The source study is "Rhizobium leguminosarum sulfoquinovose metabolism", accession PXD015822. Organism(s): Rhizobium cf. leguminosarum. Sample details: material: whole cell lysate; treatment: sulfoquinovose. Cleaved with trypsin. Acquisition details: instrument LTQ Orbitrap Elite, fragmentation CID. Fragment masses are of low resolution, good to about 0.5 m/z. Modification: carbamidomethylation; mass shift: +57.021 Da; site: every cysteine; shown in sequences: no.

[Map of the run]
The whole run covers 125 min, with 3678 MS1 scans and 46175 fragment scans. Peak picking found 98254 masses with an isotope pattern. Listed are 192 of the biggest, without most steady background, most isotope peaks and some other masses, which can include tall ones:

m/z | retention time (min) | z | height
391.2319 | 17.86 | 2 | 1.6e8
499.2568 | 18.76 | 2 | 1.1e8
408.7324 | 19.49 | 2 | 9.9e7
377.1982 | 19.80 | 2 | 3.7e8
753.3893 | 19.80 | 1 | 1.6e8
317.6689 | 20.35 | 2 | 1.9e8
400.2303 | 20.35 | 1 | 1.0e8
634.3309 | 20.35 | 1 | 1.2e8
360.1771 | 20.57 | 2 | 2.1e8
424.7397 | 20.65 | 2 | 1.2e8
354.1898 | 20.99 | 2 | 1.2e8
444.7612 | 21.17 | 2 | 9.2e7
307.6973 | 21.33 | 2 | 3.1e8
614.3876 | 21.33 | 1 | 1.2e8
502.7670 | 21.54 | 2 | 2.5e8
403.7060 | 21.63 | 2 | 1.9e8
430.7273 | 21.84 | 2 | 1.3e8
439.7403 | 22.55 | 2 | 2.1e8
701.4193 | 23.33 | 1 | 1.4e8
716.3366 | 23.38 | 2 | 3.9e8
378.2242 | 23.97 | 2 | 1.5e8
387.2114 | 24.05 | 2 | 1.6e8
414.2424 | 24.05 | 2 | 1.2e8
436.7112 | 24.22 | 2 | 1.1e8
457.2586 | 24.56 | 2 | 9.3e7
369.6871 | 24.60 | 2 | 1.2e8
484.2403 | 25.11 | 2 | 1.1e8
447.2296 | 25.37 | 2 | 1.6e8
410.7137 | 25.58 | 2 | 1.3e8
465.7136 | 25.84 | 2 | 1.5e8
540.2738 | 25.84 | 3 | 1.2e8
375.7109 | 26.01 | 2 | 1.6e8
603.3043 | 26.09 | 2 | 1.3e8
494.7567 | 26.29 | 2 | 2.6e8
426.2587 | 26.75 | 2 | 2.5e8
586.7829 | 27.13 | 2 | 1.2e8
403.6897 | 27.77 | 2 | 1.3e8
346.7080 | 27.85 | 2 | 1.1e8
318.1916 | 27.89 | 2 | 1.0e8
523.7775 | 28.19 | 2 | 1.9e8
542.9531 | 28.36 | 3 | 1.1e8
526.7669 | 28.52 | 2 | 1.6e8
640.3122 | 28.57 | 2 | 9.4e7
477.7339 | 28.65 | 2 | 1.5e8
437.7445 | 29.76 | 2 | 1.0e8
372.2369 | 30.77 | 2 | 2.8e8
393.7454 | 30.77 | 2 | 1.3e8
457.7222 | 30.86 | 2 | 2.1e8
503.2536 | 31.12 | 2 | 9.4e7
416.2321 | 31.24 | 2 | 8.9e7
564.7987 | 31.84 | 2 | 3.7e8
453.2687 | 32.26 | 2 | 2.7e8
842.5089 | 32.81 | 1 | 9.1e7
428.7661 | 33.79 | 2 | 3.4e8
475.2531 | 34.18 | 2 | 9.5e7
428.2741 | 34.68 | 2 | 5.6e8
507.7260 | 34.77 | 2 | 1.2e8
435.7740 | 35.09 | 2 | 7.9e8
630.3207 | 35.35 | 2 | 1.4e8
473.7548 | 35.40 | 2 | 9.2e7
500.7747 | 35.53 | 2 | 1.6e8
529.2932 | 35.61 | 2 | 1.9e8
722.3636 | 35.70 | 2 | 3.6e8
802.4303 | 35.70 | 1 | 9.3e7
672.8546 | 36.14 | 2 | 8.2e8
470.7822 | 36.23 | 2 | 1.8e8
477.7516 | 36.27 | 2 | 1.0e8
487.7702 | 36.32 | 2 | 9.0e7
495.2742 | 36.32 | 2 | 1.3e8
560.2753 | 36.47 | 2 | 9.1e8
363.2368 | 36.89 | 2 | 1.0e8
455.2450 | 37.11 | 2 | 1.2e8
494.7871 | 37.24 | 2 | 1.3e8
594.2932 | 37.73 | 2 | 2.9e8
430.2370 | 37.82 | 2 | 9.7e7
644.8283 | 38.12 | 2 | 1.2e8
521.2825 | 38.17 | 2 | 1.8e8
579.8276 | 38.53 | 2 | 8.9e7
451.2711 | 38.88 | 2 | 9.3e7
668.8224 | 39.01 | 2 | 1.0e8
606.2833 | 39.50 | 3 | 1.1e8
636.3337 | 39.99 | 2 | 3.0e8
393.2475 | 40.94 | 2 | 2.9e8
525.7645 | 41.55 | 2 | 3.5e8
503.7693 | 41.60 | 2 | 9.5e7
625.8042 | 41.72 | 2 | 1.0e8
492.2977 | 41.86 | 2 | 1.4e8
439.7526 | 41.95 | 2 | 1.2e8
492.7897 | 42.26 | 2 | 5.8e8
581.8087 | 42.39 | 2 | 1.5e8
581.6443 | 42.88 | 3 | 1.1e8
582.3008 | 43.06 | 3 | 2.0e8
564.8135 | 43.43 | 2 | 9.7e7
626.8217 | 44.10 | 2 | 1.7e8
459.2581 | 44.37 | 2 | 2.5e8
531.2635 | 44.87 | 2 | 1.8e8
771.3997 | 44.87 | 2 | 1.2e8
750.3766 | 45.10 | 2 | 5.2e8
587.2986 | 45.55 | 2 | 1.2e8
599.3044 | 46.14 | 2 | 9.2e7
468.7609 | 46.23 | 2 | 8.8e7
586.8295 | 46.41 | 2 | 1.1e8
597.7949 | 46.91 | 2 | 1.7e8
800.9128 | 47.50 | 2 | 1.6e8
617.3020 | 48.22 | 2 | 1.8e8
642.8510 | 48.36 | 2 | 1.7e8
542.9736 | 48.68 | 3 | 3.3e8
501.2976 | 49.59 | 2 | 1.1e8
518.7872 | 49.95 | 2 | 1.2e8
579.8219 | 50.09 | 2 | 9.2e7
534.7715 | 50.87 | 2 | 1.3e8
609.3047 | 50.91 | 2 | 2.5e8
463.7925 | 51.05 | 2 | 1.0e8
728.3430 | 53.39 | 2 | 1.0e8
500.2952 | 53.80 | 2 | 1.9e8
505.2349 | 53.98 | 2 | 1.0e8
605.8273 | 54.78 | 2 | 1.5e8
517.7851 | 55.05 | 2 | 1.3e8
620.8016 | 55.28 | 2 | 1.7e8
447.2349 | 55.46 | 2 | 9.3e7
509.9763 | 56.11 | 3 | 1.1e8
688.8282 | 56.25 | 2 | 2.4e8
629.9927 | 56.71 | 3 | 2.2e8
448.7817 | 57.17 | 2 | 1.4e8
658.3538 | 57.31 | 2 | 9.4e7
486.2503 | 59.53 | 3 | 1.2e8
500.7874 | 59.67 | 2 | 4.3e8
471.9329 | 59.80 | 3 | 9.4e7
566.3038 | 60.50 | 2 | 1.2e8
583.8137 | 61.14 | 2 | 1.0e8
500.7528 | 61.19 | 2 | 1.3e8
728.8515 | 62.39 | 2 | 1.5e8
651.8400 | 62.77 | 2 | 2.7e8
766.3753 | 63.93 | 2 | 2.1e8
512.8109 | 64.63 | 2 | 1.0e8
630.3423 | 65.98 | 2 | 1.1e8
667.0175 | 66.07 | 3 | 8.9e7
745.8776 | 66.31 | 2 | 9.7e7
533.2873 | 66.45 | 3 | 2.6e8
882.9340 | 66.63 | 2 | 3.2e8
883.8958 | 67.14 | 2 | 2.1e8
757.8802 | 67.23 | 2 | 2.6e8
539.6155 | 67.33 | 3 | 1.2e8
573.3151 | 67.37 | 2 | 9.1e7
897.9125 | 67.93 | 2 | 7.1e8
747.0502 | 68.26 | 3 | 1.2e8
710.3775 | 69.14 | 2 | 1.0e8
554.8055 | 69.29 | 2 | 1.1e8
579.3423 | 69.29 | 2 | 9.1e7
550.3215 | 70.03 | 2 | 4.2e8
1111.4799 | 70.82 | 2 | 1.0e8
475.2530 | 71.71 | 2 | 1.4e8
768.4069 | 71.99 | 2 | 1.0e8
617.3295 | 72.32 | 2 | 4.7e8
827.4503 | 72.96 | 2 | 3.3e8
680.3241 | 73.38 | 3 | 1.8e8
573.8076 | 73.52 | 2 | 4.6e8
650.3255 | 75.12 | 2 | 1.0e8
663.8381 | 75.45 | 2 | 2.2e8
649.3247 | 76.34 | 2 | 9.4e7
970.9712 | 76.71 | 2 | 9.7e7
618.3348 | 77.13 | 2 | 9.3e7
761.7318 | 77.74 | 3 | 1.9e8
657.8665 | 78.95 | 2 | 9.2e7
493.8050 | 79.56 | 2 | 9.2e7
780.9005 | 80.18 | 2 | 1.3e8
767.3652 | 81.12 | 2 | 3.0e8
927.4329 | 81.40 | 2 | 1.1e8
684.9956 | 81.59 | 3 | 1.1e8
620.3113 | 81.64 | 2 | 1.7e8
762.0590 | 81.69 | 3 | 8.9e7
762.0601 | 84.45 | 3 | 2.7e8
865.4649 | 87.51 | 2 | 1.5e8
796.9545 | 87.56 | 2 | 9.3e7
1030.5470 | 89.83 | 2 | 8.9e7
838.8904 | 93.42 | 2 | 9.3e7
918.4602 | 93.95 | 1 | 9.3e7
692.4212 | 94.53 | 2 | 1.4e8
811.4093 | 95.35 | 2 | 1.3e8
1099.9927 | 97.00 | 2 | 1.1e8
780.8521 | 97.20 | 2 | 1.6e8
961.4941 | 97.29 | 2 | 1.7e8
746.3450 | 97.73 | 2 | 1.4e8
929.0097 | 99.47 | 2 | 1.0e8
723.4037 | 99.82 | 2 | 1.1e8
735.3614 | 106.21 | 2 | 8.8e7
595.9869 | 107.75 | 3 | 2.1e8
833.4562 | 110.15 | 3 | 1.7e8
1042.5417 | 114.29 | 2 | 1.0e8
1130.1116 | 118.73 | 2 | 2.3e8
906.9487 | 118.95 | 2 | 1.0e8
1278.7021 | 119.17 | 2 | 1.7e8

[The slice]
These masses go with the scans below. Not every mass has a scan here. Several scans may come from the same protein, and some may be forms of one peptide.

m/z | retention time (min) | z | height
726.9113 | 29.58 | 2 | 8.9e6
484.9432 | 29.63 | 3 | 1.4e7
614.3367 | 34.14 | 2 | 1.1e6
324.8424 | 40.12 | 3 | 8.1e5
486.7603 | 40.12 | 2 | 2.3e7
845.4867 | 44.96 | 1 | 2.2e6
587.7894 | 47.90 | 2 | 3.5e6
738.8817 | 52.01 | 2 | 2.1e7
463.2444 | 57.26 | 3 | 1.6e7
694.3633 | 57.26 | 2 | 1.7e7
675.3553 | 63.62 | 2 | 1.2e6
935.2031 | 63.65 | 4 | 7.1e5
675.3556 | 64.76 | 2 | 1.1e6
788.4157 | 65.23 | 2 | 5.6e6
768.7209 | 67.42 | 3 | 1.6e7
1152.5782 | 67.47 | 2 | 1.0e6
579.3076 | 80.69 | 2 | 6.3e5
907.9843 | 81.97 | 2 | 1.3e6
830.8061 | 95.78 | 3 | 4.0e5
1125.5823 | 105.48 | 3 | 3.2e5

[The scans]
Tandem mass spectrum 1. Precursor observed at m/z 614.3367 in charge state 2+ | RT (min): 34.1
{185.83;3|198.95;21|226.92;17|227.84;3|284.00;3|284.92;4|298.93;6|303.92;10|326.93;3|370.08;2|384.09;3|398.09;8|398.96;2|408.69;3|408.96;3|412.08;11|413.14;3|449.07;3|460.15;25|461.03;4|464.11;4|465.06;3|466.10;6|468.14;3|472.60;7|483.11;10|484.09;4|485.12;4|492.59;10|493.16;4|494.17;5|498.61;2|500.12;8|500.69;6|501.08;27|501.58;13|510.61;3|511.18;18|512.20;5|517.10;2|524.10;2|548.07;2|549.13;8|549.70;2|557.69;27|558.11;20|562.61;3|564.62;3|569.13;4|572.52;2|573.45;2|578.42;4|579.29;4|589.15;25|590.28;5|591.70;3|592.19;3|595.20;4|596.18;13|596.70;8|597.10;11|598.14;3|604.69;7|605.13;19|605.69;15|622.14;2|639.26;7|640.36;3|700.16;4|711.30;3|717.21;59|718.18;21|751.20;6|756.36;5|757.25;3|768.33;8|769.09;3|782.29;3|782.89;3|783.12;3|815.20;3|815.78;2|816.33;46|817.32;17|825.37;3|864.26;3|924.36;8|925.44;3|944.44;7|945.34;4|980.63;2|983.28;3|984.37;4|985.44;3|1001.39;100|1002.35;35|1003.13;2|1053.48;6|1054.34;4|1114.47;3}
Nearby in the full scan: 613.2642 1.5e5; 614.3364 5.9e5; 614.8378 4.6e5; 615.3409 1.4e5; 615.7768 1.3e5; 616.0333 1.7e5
Putative peptide: ILGQVQEGVER
How sure: 99%
Also possible: none
Identified fragments: 1001.39 [y9], 717.21 [y6], 816.33 [y7], 1002.35 [y9 isotope], 501.08 [y9++], 557.69 [y10++], 589.15 [y5], 460.15 [y4], 718.18 [y6 isotope], 198.95 [a2], 605.13 [precursor-H2O++], 511.18 [b5], 226.92 [b2], 817.32 [y7 isotope], 412.08 [b4], 303.92 [y2], 924.36 [b9], 768.33 [b7], 639.26 [b6], 944.44 [y8], 1053.48 [b10], 590.28 [y5 isotope], 494.17 [b5-NH3], 512.20 [b5 isotope], 984.37 [y9-NH3], 461.03 [y4 isotope], 493.16 [b5-H2O], 700.16 [y6-NH3], 1054.34 [b10 isotope], 945.34 [y8 isotope], 825.37 [b8], 1114.47 [y10], 384.09 [a4], 284.00 [b3], 640.36 [b6 isotope], 925.44 [b9 isotope], 985.44 [y9-NH3 isotope], 413.14 [b4 isotope]

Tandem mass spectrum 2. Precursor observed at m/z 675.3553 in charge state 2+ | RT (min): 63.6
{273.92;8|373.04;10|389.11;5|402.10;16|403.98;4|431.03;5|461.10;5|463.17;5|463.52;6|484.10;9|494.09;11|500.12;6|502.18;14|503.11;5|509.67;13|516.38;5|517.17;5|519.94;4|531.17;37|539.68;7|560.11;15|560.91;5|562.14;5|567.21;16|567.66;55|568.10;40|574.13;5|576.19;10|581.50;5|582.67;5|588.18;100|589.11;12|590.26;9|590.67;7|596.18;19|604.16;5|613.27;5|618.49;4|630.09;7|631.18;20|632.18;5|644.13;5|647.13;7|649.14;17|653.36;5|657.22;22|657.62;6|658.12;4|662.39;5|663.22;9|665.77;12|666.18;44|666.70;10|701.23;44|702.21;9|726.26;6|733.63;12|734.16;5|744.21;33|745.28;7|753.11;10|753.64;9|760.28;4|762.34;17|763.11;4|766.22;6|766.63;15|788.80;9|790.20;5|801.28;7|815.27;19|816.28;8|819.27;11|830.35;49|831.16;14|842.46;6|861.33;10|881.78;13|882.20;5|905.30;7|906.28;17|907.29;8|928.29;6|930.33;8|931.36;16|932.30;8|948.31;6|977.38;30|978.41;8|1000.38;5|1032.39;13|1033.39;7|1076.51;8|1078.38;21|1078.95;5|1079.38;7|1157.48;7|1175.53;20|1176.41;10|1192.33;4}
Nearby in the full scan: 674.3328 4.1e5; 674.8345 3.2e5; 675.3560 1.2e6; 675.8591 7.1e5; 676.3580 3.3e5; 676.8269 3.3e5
Putative peptide: ASITFEIGEQVR
How sure: 99%
Also possible: none
Identified fragments: 588.18 [y5], 830.35 [y7], 666.18 [precursor-H2O++], 701.23 [y6], 531.17 [y4], 744.21 [b7-H2O], 977.38 [y8], 1078.38 [y9], 631.18 [b6-H2O], 1175.53 [b11], 596.18 [y10++], 762.34 [b7], 649.14 [b6], 402.10 [y3], 502.18 [b5-H2O], 831.16 [y7 isotope], 589.11 [y5 isotope], 819.27 [b8], 373.04 [b4], 1176.41 [b11 isotope], 702.21 [y6 isotope], 978.41 [y8 isotope], 1076.51 [b10], 930.33 [b9-H2O], 745.28 [b7-H2O isotope], 801.28 [b8-H2O], 539.68 [y9++], 1157.48 [b11-H2O], 948.31 [b9], 503.11 [b5-H2O isotope], 632.18 [b6-H2O isotope]

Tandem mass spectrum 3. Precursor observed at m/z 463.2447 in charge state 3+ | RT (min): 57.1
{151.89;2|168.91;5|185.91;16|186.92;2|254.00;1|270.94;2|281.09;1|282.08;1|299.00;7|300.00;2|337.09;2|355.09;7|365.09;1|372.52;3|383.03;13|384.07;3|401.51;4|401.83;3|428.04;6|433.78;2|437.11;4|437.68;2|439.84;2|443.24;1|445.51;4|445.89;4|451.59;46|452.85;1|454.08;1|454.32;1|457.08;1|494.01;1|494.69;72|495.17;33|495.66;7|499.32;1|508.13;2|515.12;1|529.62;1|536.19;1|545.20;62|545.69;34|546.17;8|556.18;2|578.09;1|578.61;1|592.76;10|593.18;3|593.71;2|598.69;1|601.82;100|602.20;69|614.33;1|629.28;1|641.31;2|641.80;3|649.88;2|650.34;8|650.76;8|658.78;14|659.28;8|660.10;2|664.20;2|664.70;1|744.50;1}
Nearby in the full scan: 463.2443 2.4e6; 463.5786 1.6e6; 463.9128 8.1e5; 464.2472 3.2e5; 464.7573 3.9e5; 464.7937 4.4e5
Putative peptide: ANLTDEAYHLIK
How sure: 99%
Also possible: none
Identified fragments: 601.82 [y10++], 494.69 [y8++], 545.20 [y9++], 185.91 [b2], 658.78 [y11++], 383.03 [b4-NH3], 592.76 [y10-H2O++], 384.07 [b4-NH3 isotope]

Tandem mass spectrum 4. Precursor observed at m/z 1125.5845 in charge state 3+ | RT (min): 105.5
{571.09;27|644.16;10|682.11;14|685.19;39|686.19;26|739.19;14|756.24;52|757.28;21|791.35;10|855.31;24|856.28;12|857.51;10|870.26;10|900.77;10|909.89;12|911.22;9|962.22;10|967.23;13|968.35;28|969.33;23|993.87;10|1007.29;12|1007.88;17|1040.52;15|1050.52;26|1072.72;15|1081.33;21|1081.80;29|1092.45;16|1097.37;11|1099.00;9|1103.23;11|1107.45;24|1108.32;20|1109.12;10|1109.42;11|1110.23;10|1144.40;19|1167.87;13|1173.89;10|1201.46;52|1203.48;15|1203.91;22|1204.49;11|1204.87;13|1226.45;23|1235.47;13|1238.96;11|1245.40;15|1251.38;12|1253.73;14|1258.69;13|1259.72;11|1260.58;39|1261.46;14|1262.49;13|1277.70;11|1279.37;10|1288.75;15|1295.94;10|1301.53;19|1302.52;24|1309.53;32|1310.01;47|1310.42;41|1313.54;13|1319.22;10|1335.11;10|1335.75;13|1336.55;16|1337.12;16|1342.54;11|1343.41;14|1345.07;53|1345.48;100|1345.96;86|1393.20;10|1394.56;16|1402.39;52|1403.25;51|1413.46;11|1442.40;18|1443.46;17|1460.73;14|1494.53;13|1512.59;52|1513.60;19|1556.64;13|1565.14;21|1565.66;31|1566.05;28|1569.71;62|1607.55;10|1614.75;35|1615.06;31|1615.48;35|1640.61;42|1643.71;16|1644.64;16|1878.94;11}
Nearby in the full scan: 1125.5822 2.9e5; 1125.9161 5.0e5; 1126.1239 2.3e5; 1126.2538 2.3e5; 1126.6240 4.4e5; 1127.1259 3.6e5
Putative peptide: LMELVEQNHPVTLQWITDEELVANPDIVK isolated at M+1
How sure: 85%
Also possible: none
Identified fragments: 1345.48 [b23++], 1402.39 [b24++], 756.24 [y7], 1310.01 [b22++], 1260.58 [b21++], 685.19 [y6], 1565.66 [y27++], 968.35 [y9], 571.09 [y5], 855.31 [y8], 1226.45 [y11], 757.28 [y7 isotope], 1394.56 [y24++], 1203.48 [b20++], 739.19 [y7-NH3], 856.28 [y8 isotope], 909.89 [b15++], 1097.37 [y10], 1393.20 [b24-H2O++]

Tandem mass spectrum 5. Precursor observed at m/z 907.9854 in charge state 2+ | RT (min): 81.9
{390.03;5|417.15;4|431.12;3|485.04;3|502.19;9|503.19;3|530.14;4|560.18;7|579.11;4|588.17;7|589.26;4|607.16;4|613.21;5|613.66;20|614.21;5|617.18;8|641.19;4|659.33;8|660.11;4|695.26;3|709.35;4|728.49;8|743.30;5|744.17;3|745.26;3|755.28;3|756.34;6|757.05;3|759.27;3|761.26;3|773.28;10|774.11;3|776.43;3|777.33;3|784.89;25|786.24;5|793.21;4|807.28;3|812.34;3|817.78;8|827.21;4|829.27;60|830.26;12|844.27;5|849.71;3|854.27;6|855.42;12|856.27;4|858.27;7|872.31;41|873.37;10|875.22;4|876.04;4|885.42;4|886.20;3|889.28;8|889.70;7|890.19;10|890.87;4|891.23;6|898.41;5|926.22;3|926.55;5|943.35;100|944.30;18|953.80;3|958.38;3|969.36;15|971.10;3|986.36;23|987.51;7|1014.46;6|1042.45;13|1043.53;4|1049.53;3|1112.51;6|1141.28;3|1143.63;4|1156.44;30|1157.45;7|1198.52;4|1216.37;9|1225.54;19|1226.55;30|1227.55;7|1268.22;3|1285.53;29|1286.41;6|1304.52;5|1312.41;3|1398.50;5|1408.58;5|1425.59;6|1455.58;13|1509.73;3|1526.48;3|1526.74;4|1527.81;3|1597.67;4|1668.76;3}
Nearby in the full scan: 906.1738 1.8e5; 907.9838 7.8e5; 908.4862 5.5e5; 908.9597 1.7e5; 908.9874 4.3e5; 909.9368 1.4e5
Putative peptide: VFIGLENVNPDNLTAAK
How sure: 99%
Also possible: none
Identified fragments: 943.35 [y9], 829.27 [y8], 872.31 [b8], 1156.44 [y11], 1285.53 [y12], 784.89 [y15++], 986.36 [b9], 944.30 [y9 isotope], 969.36 [b9-NH3], 1042.45 [y10], 1455.58 [y14], 830.26 [y8 isotope], 855.42 [b8-NH3], 773.28 [b7], 873.37 [b8 isotope], 502.19 [a5], 617.18 [y6], 659.33 [b6], 987.51 [b9 isotope], 1157.45 [y11 isotope], 858.27 [y16++], 1286.41 [y12 isotope], 854.27 [b8-H2O], 1425.59 [b13], 756.34 [b7-NH3], 390.03 [y4], 1398.50 [y13], 1408.58 [b13-NH3], 1597.67 [b15], 856.27 [b8-NH3 isotope], 417.15 [b4], 1526.74 [b14], 1043.53 [y10 isotope], 530.14 [b5], 1198.52 [b11], 641.19 [b6-H2O], 812.34 [y8-NH3], 1312.41 [b12], 745.26 [a7], 1527.81 [b14 isotope], 958.38 [a9], 774.11 [b7 isotope], 1668.76 [b16], 503.19 [y5], 755.28 [b7-H2O]

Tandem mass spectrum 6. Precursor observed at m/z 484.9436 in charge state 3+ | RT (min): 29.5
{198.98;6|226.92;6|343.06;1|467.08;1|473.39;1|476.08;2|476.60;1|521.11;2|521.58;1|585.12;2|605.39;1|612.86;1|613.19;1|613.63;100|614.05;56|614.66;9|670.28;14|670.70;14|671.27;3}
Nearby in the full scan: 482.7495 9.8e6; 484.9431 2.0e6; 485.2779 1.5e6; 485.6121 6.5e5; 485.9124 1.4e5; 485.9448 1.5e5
Putative peptide: ILGQVQEGVERPK
How sure: 99%
Also possible: none
Identified fragments: 613.63 [y11++], 670.28 [y12++], 198.98 [a2], 521.11 [y9++]

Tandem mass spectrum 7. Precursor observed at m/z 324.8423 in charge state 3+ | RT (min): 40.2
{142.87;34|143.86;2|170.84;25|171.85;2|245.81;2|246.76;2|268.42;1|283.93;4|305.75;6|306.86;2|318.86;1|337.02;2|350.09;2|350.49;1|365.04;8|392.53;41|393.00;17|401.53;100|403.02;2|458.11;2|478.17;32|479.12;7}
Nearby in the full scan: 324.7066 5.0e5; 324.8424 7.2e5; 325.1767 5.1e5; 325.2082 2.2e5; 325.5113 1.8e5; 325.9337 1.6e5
Putative peptide: GLEHLFEK
How sure: 85%
Also possible: none
Identified fragments: 401.53 [y6++], 170.84 [b2], 393.00 [y6-H2O++ or y6-NH3++], 337.02 [y5++]

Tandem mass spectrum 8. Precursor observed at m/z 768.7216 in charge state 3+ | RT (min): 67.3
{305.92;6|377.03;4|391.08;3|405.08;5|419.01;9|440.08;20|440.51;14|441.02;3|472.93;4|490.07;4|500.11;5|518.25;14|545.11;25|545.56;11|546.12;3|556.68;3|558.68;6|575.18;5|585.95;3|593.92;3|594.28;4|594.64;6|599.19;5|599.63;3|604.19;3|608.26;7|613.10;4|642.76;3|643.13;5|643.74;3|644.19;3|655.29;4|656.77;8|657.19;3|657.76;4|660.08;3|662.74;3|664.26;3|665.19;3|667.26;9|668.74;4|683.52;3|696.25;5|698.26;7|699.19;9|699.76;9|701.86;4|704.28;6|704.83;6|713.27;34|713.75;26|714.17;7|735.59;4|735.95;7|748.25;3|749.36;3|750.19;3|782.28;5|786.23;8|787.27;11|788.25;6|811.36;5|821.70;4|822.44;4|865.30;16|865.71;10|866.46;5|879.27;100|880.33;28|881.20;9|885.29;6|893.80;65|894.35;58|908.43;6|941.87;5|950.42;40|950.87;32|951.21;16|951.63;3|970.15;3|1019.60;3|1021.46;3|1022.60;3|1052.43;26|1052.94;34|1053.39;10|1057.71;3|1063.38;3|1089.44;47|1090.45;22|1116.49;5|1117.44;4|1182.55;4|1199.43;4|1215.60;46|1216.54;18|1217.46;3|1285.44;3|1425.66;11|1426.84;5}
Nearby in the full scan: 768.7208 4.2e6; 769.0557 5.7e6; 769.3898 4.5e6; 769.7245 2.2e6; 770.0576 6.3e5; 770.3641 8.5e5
Putative peptide: VTGFLGSDNKPVPIPDYEAER
How sure: 99%
Also possible: none
Identified fragments: 879.27 [y7], 893.80 [y16++], 1089.44 [y9], 1215.60 [b12], 950.42 [y17++], 713.27 [b14++], 1052.94 [y19++], 880.33 [y7 isotope], 545.11 [y9++], 1090.45 [y9 isotope], 440.08 [y7++], 1216.54 [b12 isotope], 865.30 [y15++], 518.25 [b5], 1425.66 [b14], 667.26 [y5], 656.77 [b13++], 608.26 [b12++], 558.68 [b11++], 405.08 [b4], 575.18 [b6], 1426.84 [b14 isotope], 782.28 [y6], 1116.49 [b11], 1019.60 [b10]

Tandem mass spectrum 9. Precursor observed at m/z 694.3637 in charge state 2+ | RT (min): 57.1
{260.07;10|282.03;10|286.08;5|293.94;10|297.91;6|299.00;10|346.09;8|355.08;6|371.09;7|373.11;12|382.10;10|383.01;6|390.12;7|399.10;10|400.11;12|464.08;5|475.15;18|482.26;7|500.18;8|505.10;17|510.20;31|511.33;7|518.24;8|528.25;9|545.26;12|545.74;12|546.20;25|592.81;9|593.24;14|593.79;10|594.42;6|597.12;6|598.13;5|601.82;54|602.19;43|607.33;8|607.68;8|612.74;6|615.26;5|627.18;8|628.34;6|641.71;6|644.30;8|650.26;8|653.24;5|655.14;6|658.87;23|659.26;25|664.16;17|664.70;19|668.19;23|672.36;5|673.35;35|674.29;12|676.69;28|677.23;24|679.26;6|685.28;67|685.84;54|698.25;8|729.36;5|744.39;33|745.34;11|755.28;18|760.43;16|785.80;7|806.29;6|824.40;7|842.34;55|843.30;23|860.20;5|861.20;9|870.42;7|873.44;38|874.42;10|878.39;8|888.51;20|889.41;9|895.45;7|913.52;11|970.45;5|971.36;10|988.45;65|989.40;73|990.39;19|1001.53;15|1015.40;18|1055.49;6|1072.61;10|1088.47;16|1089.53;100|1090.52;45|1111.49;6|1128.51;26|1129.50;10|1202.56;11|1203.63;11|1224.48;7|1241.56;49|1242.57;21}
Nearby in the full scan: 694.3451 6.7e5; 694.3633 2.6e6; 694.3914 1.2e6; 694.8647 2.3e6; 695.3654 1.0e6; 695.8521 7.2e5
Same neutral mass as scan 3, in a different charge state and at about the same time. Recurring here: scan 3's y9++, y10++ and y11++.
Putative peptide: ANLTDEAYHLIK
How sure: 99%
Also possible: none
Identified fragments: 1089.53 [y9], 685.28 [precursor-H2O++], 988.45 [y8], 601.82 [y10++], 1241.56 [b11], 1090.52 [y9 isotope], 873.44 [y7], 673.35 [y5], 744.39 [y6], 510.20 [y4], 1128.51 [b10], 658.87 [y11++], 1242.57 [b11 isotope], 1015.40 [b9], 674.29 [y5 isotope], 545.26 [y9++], 400.11 [b4], 373.11 [y3 or y6++], 1202.56 [y10], 745.34 [y6 isotope], 874.42 [y7 isotope], 282.03 [b3-NH3], 260.07 [y2], 1129.50 [b10 isotope], 299.00 [b3], 382.10 [b4-H2O], 627.18 [b6-NH3], 644.30 [b6], 878.39 [b8], 698.25 [b7-NH3], 1224.48 [b11-NH3], 511.33 [y4 isotope], 1111.49 [b10-NH3], 970.45 [y8-H2O]

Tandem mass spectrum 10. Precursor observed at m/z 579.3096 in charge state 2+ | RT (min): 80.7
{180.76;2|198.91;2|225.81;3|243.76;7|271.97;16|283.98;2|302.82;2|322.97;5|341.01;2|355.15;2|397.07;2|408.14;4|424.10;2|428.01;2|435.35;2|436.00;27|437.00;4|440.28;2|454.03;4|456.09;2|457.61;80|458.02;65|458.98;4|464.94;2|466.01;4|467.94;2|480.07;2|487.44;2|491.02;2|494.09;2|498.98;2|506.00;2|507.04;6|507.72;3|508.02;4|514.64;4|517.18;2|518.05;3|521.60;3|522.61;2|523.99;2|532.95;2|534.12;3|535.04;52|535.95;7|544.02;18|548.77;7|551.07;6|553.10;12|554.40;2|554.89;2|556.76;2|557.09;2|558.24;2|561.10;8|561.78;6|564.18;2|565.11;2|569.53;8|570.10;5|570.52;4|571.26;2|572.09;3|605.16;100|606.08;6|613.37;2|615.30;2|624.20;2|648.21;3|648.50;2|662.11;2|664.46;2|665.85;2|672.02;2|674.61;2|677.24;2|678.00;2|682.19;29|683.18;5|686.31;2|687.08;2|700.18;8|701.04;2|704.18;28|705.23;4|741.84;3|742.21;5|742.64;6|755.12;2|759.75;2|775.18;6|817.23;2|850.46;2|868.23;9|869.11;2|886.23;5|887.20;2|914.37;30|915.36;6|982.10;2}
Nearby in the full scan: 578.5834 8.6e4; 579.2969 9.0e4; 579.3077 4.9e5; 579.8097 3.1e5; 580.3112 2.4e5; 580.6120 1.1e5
Putative peptide: ENPLVFWPR
How sure: 99%
Also possible: none
Identified fragments: 605.16 [y4], 457.61 [y7++], 458.02 [y3], 535.04 [b5-H2O], 914.37 [y7], 682.19 [b6-H2O], 704.18 [y5], 436.00 [b4-H2O], 271.97 [y2], 553.10 [b5], 868.23 [b7-H2O], 700.18 [b6], 535.95 [b5-H2O isotope], 606.08 [y4 isotope], 915.36 [y7 isotope], 886.23 [b7], 322.97 [b3-H2O], 570.10 [precursor-H2O++], 458.98 [y3 isotope], 705.23 [y5 isotope], 454.03 [b4], 514.64 [y8++], 225.81 [b2-H2O], 817.23 [y6], 869.11 [b7-H2O isotope], 701.04 [b6 isotope], 887.20 [b7 isotope]

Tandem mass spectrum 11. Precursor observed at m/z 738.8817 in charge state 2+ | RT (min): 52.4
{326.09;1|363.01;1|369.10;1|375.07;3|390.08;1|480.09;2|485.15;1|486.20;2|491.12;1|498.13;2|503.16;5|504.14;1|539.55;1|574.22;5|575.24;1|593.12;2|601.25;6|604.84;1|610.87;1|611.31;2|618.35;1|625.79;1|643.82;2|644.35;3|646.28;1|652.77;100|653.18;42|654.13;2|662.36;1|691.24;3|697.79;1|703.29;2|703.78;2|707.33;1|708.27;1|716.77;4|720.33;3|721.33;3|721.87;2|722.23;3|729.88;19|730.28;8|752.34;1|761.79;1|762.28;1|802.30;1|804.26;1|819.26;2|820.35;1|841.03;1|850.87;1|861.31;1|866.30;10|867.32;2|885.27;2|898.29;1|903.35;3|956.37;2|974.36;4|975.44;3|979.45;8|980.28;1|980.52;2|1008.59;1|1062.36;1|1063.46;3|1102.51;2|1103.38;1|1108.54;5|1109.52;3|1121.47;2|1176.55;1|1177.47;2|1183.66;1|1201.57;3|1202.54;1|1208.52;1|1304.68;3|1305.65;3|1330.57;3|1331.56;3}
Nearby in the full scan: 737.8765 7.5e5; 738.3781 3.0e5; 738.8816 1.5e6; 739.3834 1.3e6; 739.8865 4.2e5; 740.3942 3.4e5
Putative peptide: ATPVELEYAQVEK
How sure: 99%
Also possible: none
Identified fragments: 652.77 [y11++], 729.88 [precursor-H2O++], 866.30 [y7], 979.45 [y8], 503.16 [y4], 1108.54 [y9], 574.22 [y5], 974.36 [b9], 975.44 [b9 isotope], 1304.68 [y11], 1305.65 [y11 isotope], 1201.57 [b11], 903.35 [b8], 1331.56 [b12 isotope], 1330.57 [b12], 1109.52 [y9 isotope], 720.33 [y6-NH3], 375.07 [y3], 611.31 [b6], 867.32 [y7 isotope], 498.13 [b5], 1102.51 [b10], 575.24 [y5 isotope], 980.28 [y8 isotope], 1103.38 [b10 isotope], 504.14 [y4 isotope], 1202.54 [b11 isotope]

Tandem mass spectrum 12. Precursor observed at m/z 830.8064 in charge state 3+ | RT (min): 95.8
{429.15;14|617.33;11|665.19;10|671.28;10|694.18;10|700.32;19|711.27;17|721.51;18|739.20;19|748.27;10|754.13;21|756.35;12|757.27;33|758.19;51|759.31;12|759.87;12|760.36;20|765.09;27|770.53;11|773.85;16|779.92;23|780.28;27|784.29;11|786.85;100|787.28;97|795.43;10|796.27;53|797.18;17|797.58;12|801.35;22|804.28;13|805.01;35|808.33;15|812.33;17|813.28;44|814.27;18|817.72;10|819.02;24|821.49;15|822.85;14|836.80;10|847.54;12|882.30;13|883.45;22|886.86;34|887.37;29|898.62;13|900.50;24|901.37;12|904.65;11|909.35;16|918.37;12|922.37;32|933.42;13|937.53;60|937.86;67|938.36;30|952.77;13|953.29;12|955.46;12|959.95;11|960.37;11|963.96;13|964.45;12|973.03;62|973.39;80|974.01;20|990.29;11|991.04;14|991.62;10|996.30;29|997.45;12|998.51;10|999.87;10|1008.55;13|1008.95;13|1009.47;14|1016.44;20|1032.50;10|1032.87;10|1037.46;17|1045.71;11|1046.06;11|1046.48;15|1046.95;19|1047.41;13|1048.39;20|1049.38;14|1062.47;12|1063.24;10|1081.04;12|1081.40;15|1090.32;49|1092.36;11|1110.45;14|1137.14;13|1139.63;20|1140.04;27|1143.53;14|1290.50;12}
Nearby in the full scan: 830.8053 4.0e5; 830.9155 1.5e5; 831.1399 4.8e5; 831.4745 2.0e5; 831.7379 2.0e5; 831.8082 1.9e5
Putative peptide: VLVSFATTVPLENVHPLQSGLLR
How sure: 99%
Also possible: none
Identified fragments: 786.85 [y14++], 937.86 [y17++], 973.03 [y18++], 1090.32 [y20++], 886.86 [y16++], 801.35 [b8-H2O], 883.45 [y8], 1139.63 [y21++], 700.32 [b7-H2O], 1046.48 [y19++], 918.37 [b9], 1045.71 [b20++], 617.33 [b6 or y11++]

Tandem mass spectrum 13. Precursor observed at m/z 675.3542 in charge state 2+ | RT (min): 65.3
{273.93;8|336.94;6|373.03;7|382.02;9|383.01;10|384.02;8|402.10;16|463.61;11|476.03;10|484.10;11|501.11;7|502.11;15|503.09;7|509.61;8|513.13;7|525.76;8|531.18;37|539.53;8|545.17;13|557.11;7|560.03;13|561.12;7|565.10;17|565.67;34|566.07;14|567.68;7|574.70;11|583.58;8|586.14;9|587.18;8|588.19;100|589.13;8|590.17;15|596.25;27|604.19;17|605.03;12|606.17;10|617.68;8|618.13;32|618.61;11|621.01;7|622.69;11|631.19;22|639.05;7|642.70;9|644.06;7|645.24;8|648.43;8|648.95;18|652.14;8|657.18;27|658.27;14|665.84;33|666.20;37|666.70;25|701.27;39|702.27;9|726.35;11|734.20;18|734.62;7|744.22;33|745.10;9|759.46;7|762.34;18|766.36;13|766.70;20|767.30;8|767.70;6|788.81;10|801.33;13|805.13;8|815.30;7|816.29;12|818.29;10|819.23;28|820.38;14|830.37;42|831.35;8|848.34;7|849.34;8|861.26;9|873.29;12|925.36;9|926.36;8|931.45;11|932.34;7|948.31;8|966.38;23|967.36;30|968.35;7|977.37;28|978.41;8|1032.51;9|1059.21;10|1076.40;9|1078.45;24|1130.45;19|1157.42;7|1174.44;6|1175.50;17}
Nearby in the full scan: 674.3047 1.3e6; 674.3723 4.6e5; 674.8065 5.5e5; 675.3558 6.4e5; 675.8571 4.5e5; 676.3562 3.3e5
The same precursor as scan 2, but 2 min later. Shared peaks include scan 2's y3, y4, y5, y6, y7, y8, y9 and y10++.
Putative peptide: ASITFEIGEQVR
How sure: 99%
Also possible: none
Identified fragments: 588.19 [y5], 830.37 [y7], 701.27 [y6], 531.18 [y4], 666.20 [precursor-H2O++], 744.22 [b7-H2O], 819.23 [b8], 977.37 [y8], 596.25 [y10++], 1078.45 [y9], 631.19 [b6-H2O], 762.34 [b7], 1175.50 [b11], 402.10 [y3], 502.11 [b5-H2O], 820.38 [b8 isotope], 801.33 [b8-H2O], 745.10 [b7-H2O isotope], 1076.40 [b10], 702.27 [y6 isotope], 589.13 [y5 isotope], 978.41 [y8 isotope], 273.93 [y2], 948.31 [b9], 831.35 [y7 isotope], 513.13 [y4-H2O], 1157.42 [b11-H2O], 373.03 [b4], 1174.44 [y10-NH3]

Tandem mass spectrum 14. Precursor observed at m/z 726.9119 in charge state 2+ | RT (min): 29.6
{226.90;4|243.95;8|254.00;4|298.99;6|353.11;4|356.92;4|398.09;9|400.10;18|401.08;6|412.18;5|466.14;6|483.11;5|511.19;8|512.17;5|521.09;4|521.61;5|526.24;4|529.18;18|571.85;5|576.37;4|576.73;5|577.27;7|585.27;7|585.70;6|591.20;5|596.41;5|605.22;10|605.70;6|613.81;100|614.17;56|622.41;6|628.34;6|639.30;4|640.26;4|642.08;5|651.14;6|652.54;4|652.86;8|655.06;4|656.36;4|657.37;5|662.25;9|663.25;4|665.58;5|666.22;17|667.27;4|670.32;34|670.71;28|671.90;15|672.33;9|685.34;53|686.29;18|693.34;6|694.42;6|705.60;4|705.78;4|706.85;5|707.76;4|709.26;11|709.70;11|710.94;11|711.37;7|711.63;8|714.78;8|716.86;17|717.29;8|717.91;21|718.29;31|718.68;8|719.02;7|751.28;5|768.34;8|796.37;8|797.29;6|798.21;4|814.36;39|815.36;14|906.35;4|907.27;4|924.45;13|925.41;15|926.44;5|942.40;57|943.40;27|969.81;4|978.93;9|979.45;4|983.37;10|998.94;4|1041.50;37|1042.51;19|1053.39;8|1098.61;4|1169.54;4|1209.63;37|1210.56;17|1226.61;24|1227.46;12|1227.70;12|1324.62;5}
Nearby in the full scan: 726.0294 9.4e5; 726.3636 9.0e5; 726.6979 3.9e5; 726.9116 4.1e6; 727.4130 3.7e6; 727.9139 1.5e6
Compared with scan 1, this peptide measures about 225.15 Da heavier. Shared peaks include that scan's b4, b6, b7 and b9. Moved by the same mass: scan 1's y2 to 529.18 (y4 here), y4 to 685.34 (y6 here), y5 to 814.36 (y7 here), y6 to 942.40 (y8 here), y7 to 1041.50 (y9 here).
Putative peptide: ILGQVQEGVERPK
How sure: 99%
Also possible: none
Identified fragments: 613.81 [y11++], 942.40 [y8], 685.34 [y6], 814.36 [y7], 1209.63 [b11], 1041.50 [y9], 670.32 [y12++], 718.29 [precursor-H2O++], 943.40 [y8 isotope], 1226.61 [y11], 1042.51 [y9 isotope], 529.18 [y4], 686.29 [y6 isotope], 400.10 [y3], 1210.56 [b11 isotope], 925.41 [y8-NH3], 815.36 [y7 isotope], 924.45 [b9], 1227.46 [y11 isotope], 511.19 [b5 or y4-H2O], 796.37 [y7-H2O], 768.34 [b7], 585.27 [y10++], 401.08 [y3 isotope], 628.34 [y5], 926.44 [y8-NH3 isotope], 412.18 [b4], 751.28 [b7-NH3], 1169.54 [y10], 906.35 [b9-H2O], 639.30 [b6]

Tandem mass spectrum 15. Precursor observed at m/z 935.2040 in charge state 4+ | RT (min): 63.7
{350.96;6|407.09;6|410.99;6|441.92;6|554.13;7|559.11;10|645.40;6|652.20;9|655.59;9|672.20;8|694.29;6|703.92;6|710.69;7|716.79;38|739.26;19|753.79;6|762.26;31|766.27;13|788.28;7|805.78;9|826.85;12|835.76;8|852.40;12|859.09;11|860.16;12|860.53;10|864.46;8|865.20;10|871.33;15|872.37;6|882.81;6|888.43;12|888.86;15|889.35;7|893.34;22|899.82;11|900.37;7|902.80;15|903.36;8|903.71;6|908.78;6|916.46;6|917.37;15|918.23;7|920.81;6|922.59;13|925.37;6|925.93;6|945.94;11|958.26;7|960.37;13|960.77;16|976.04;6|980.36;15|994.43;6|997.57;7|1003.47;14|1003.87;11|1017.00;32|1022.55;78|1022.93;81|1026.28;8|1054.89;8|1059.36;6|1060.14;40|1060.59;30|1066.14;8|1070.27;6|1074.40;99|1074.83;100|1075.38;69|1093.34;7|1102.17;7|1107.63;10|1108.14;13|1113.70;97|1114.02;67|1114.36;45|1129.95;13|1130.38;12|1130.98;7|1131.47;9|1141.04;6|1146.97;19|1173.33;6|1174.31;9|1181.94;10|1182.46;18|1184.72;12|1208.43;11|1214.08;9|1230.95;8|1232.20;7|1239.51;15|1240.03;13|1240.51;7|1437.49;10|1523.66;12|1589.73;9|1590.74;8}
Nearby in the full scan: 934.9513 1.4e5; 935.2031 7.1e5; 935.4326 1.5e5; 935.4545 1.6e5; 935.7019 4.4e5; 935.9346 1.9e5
Putative peptide: VSLVCIGENSSIDSQPCGGTHVSETQEVGQIHIAK isolated at M+1
How sure: 95%
Also possible: none
Identified fragments: 1074.83 [y20++], 1113.70 [y31+++], 1022.55 [y29+++ or b20-H2O++], 1060.14 [y30+++], 716.79 [y20+++], 1182.46 [y22++], 960.77 [y27+++], 1239.51 [y23++], 917.37 [y17++], 766.27 [y7], 922.59 [y26+++], 826.85 [y23+++], 1003.87 [y28+++], 945.94 [y18++], 559.11 [b5], 1589.73 [b15 or y30++], 1026.28 [y19++], 672.20 [b6], 1059.36 [b10], 994.43 [y9]

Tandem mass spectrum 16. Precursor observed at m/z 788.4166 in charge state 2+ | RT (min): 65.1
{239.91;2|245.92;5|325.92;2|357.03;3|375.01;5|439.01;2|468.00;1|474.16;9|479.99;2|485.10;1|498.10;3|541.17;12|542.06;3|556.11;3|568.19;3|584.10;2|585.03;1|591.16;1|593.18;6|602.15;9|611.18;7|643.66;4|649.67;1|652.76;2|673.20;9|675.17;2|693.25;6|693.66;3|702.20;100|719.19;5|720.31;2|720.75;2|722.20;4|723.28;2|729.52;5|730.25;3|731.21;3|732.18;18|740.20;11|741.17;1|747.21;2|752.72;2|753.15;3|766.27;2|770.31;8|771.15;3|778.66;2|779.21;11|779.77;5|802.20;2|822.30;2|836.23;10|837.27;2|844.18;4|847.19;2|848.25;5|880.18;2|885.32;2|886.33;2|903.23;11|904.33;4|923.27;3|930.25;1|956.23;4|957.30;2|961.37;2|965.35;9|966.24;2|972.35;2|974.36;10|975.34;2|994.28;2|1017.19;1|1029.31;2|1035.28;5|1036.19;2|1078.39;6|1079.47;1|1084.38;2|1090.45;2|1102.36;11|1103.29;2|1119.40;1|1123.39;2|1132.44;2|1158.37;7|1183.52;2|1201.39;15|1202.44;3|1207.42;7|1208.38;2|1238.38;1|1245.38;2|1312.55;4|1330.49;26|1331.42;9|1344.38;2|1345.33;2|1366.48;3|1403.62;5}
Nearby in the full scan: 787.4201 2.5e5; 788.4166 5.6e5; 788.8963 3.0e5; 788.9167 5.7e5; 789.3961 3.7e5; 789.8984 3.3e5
Relative to scan 11, this peptide measures about 99.07 Da heavier. Shared peaks include that scan's b5, b6, b8, b9, b10, b11 and b12. Moved by the same mass: that scan's y3 to 474.16 (y4 here), y4 to 602.15 (y5 here), y5 to 673.20 (y6 here), y7 to 965.35 (y8 here), y8 to 1078.39 (y9 here).
Putative peptide: ATPVELEYAQVEKV
How sure: 99%
Also possible: none
Identified fragments: 702.20 [y12++], 1330.49 [b12], 1201.39 [b11], 740.20 [b7], 1102.36 [b10], 779.21 [precursor-H2O++], 903.23 [b8], 836.23 [y7], 974.36 [b9], 1331.42 [b12 isotope], 474.16 [y4], 602.15 [y5], 965.35 [y8], 673.20 [y6], 611.18 [b6], 1207.42 [y10], 593.18 [b6-H2O], 1078.39 [y9], 375.01 [y3], 1403.62 [y12], 245.92 [y2], 1312.55 [b12-H2O], 722.20 [b7-H2O], 956.23 [b9-H2O], 904.33 [b8 isotope], 498.10 [b5], 1202.44 [b11 isotope], 357.03 [y3-H2O], 1084.38 [b10-H2O], 479.99 [b5-H2O], 584.10 [y5-H2O], 1103.29 [b10 isotope], 885.32 [b8-H2O], 752.72 [y13++], 1208.38 [y10 isotope], 975.34 [b9 isotope], 837.27 [y7 isotope], 723.28 [b7-H2O isotope], 966.24 [y8 isotope], 957.30 [b9-H2O isotope], 1079.47 [y9 isotope], 741.17 [b7 isotope]

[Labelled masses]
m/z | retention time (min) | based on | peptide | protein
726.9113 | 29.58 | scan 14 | ILGQVQEGVERPK | nusG
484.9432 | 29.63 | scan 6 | ILGQVQEGVERPK | nusG
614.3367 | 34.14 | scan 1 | ILGQVQEGVER | nusG
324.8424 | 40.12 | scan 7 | GLEHLFEK | nusG
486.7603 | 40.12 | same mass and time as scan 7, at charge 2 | GLEHLFEK | nusG
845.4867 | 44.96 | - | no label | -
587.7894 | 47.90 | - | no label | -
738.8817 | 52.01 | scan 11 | ATPVELEYAQVEK | nusG
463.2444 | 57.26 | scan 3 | ANLTDEAYHLIK | nusG
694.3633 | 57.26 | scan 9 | ANLTDEAYHLIK | nusG
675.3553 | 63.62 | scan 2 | ASITFEIGEQVR | nusG
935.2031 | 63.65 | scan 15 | VSLVCIGENSSIDSQPCGGTHVSETQEVGQIHIAK isolated at M+1 | Alanine--tRNA ligase (A0A179BAC1)
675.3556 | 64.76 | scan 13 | ASITFEIGEQVR | nusG
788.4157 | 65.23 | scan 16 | ATPVELEYAQVEKV | nusG
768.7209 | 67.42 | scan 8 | VTGFLGSDNKPVPIPDYEAER | nusG
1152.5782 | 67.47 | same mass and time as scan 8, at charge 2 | VTGFLGSDNKPVPIPDYEAER | nusG
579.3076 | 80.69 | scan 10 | ENPLVFWPR | Radical SAM core domain-containing protein (A0A7W9ZWJ5)
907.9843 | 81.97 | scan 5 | VFIGLENVNPDNLTAAK | Radical SAM core domain-containing protein (A0A7W9ZWJ5)
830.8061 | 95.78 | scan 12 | VLVSFATTVPLENVHPLQSGLLR | Radical SAM core domain-containing protein (A0A7W9ZWJ5)
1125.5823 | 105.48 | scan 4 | LMELVEQNHPVTLQWITDEELVANPDIVK isolated at M+1 | Alanine--tRNA ligase (A0A179BAC1)

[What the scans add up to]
- Scans 1, 2, 3, 6, 7, 8, 9, 11, 13, 14 and 16: 8 peptides of Transcription termination/antitermination protein NusG (nusG, A0A1S9G536, Rhizobium laguerreae). These scans cover residues 30-37, 69-80, 85-130 and 163-176 of its 176 residues.
- Scans 4 and 15: 2 peptides of Alanine--tRNA ligase (A4U53_09410, A0A179BAC1, Rhizobium leguminosarum). These scans cover residues 148-176 and 189-223 of its 245 residues.
- Scans 5, 10 and 12: 3 peptides of Radical SAM core domain-containing protein (GGE66_005137, A0A7W9ZWJ5, Rhizobium leguminosarum). These scans cover residues 313-329, 469-491 and 505-513 of its 591 residues.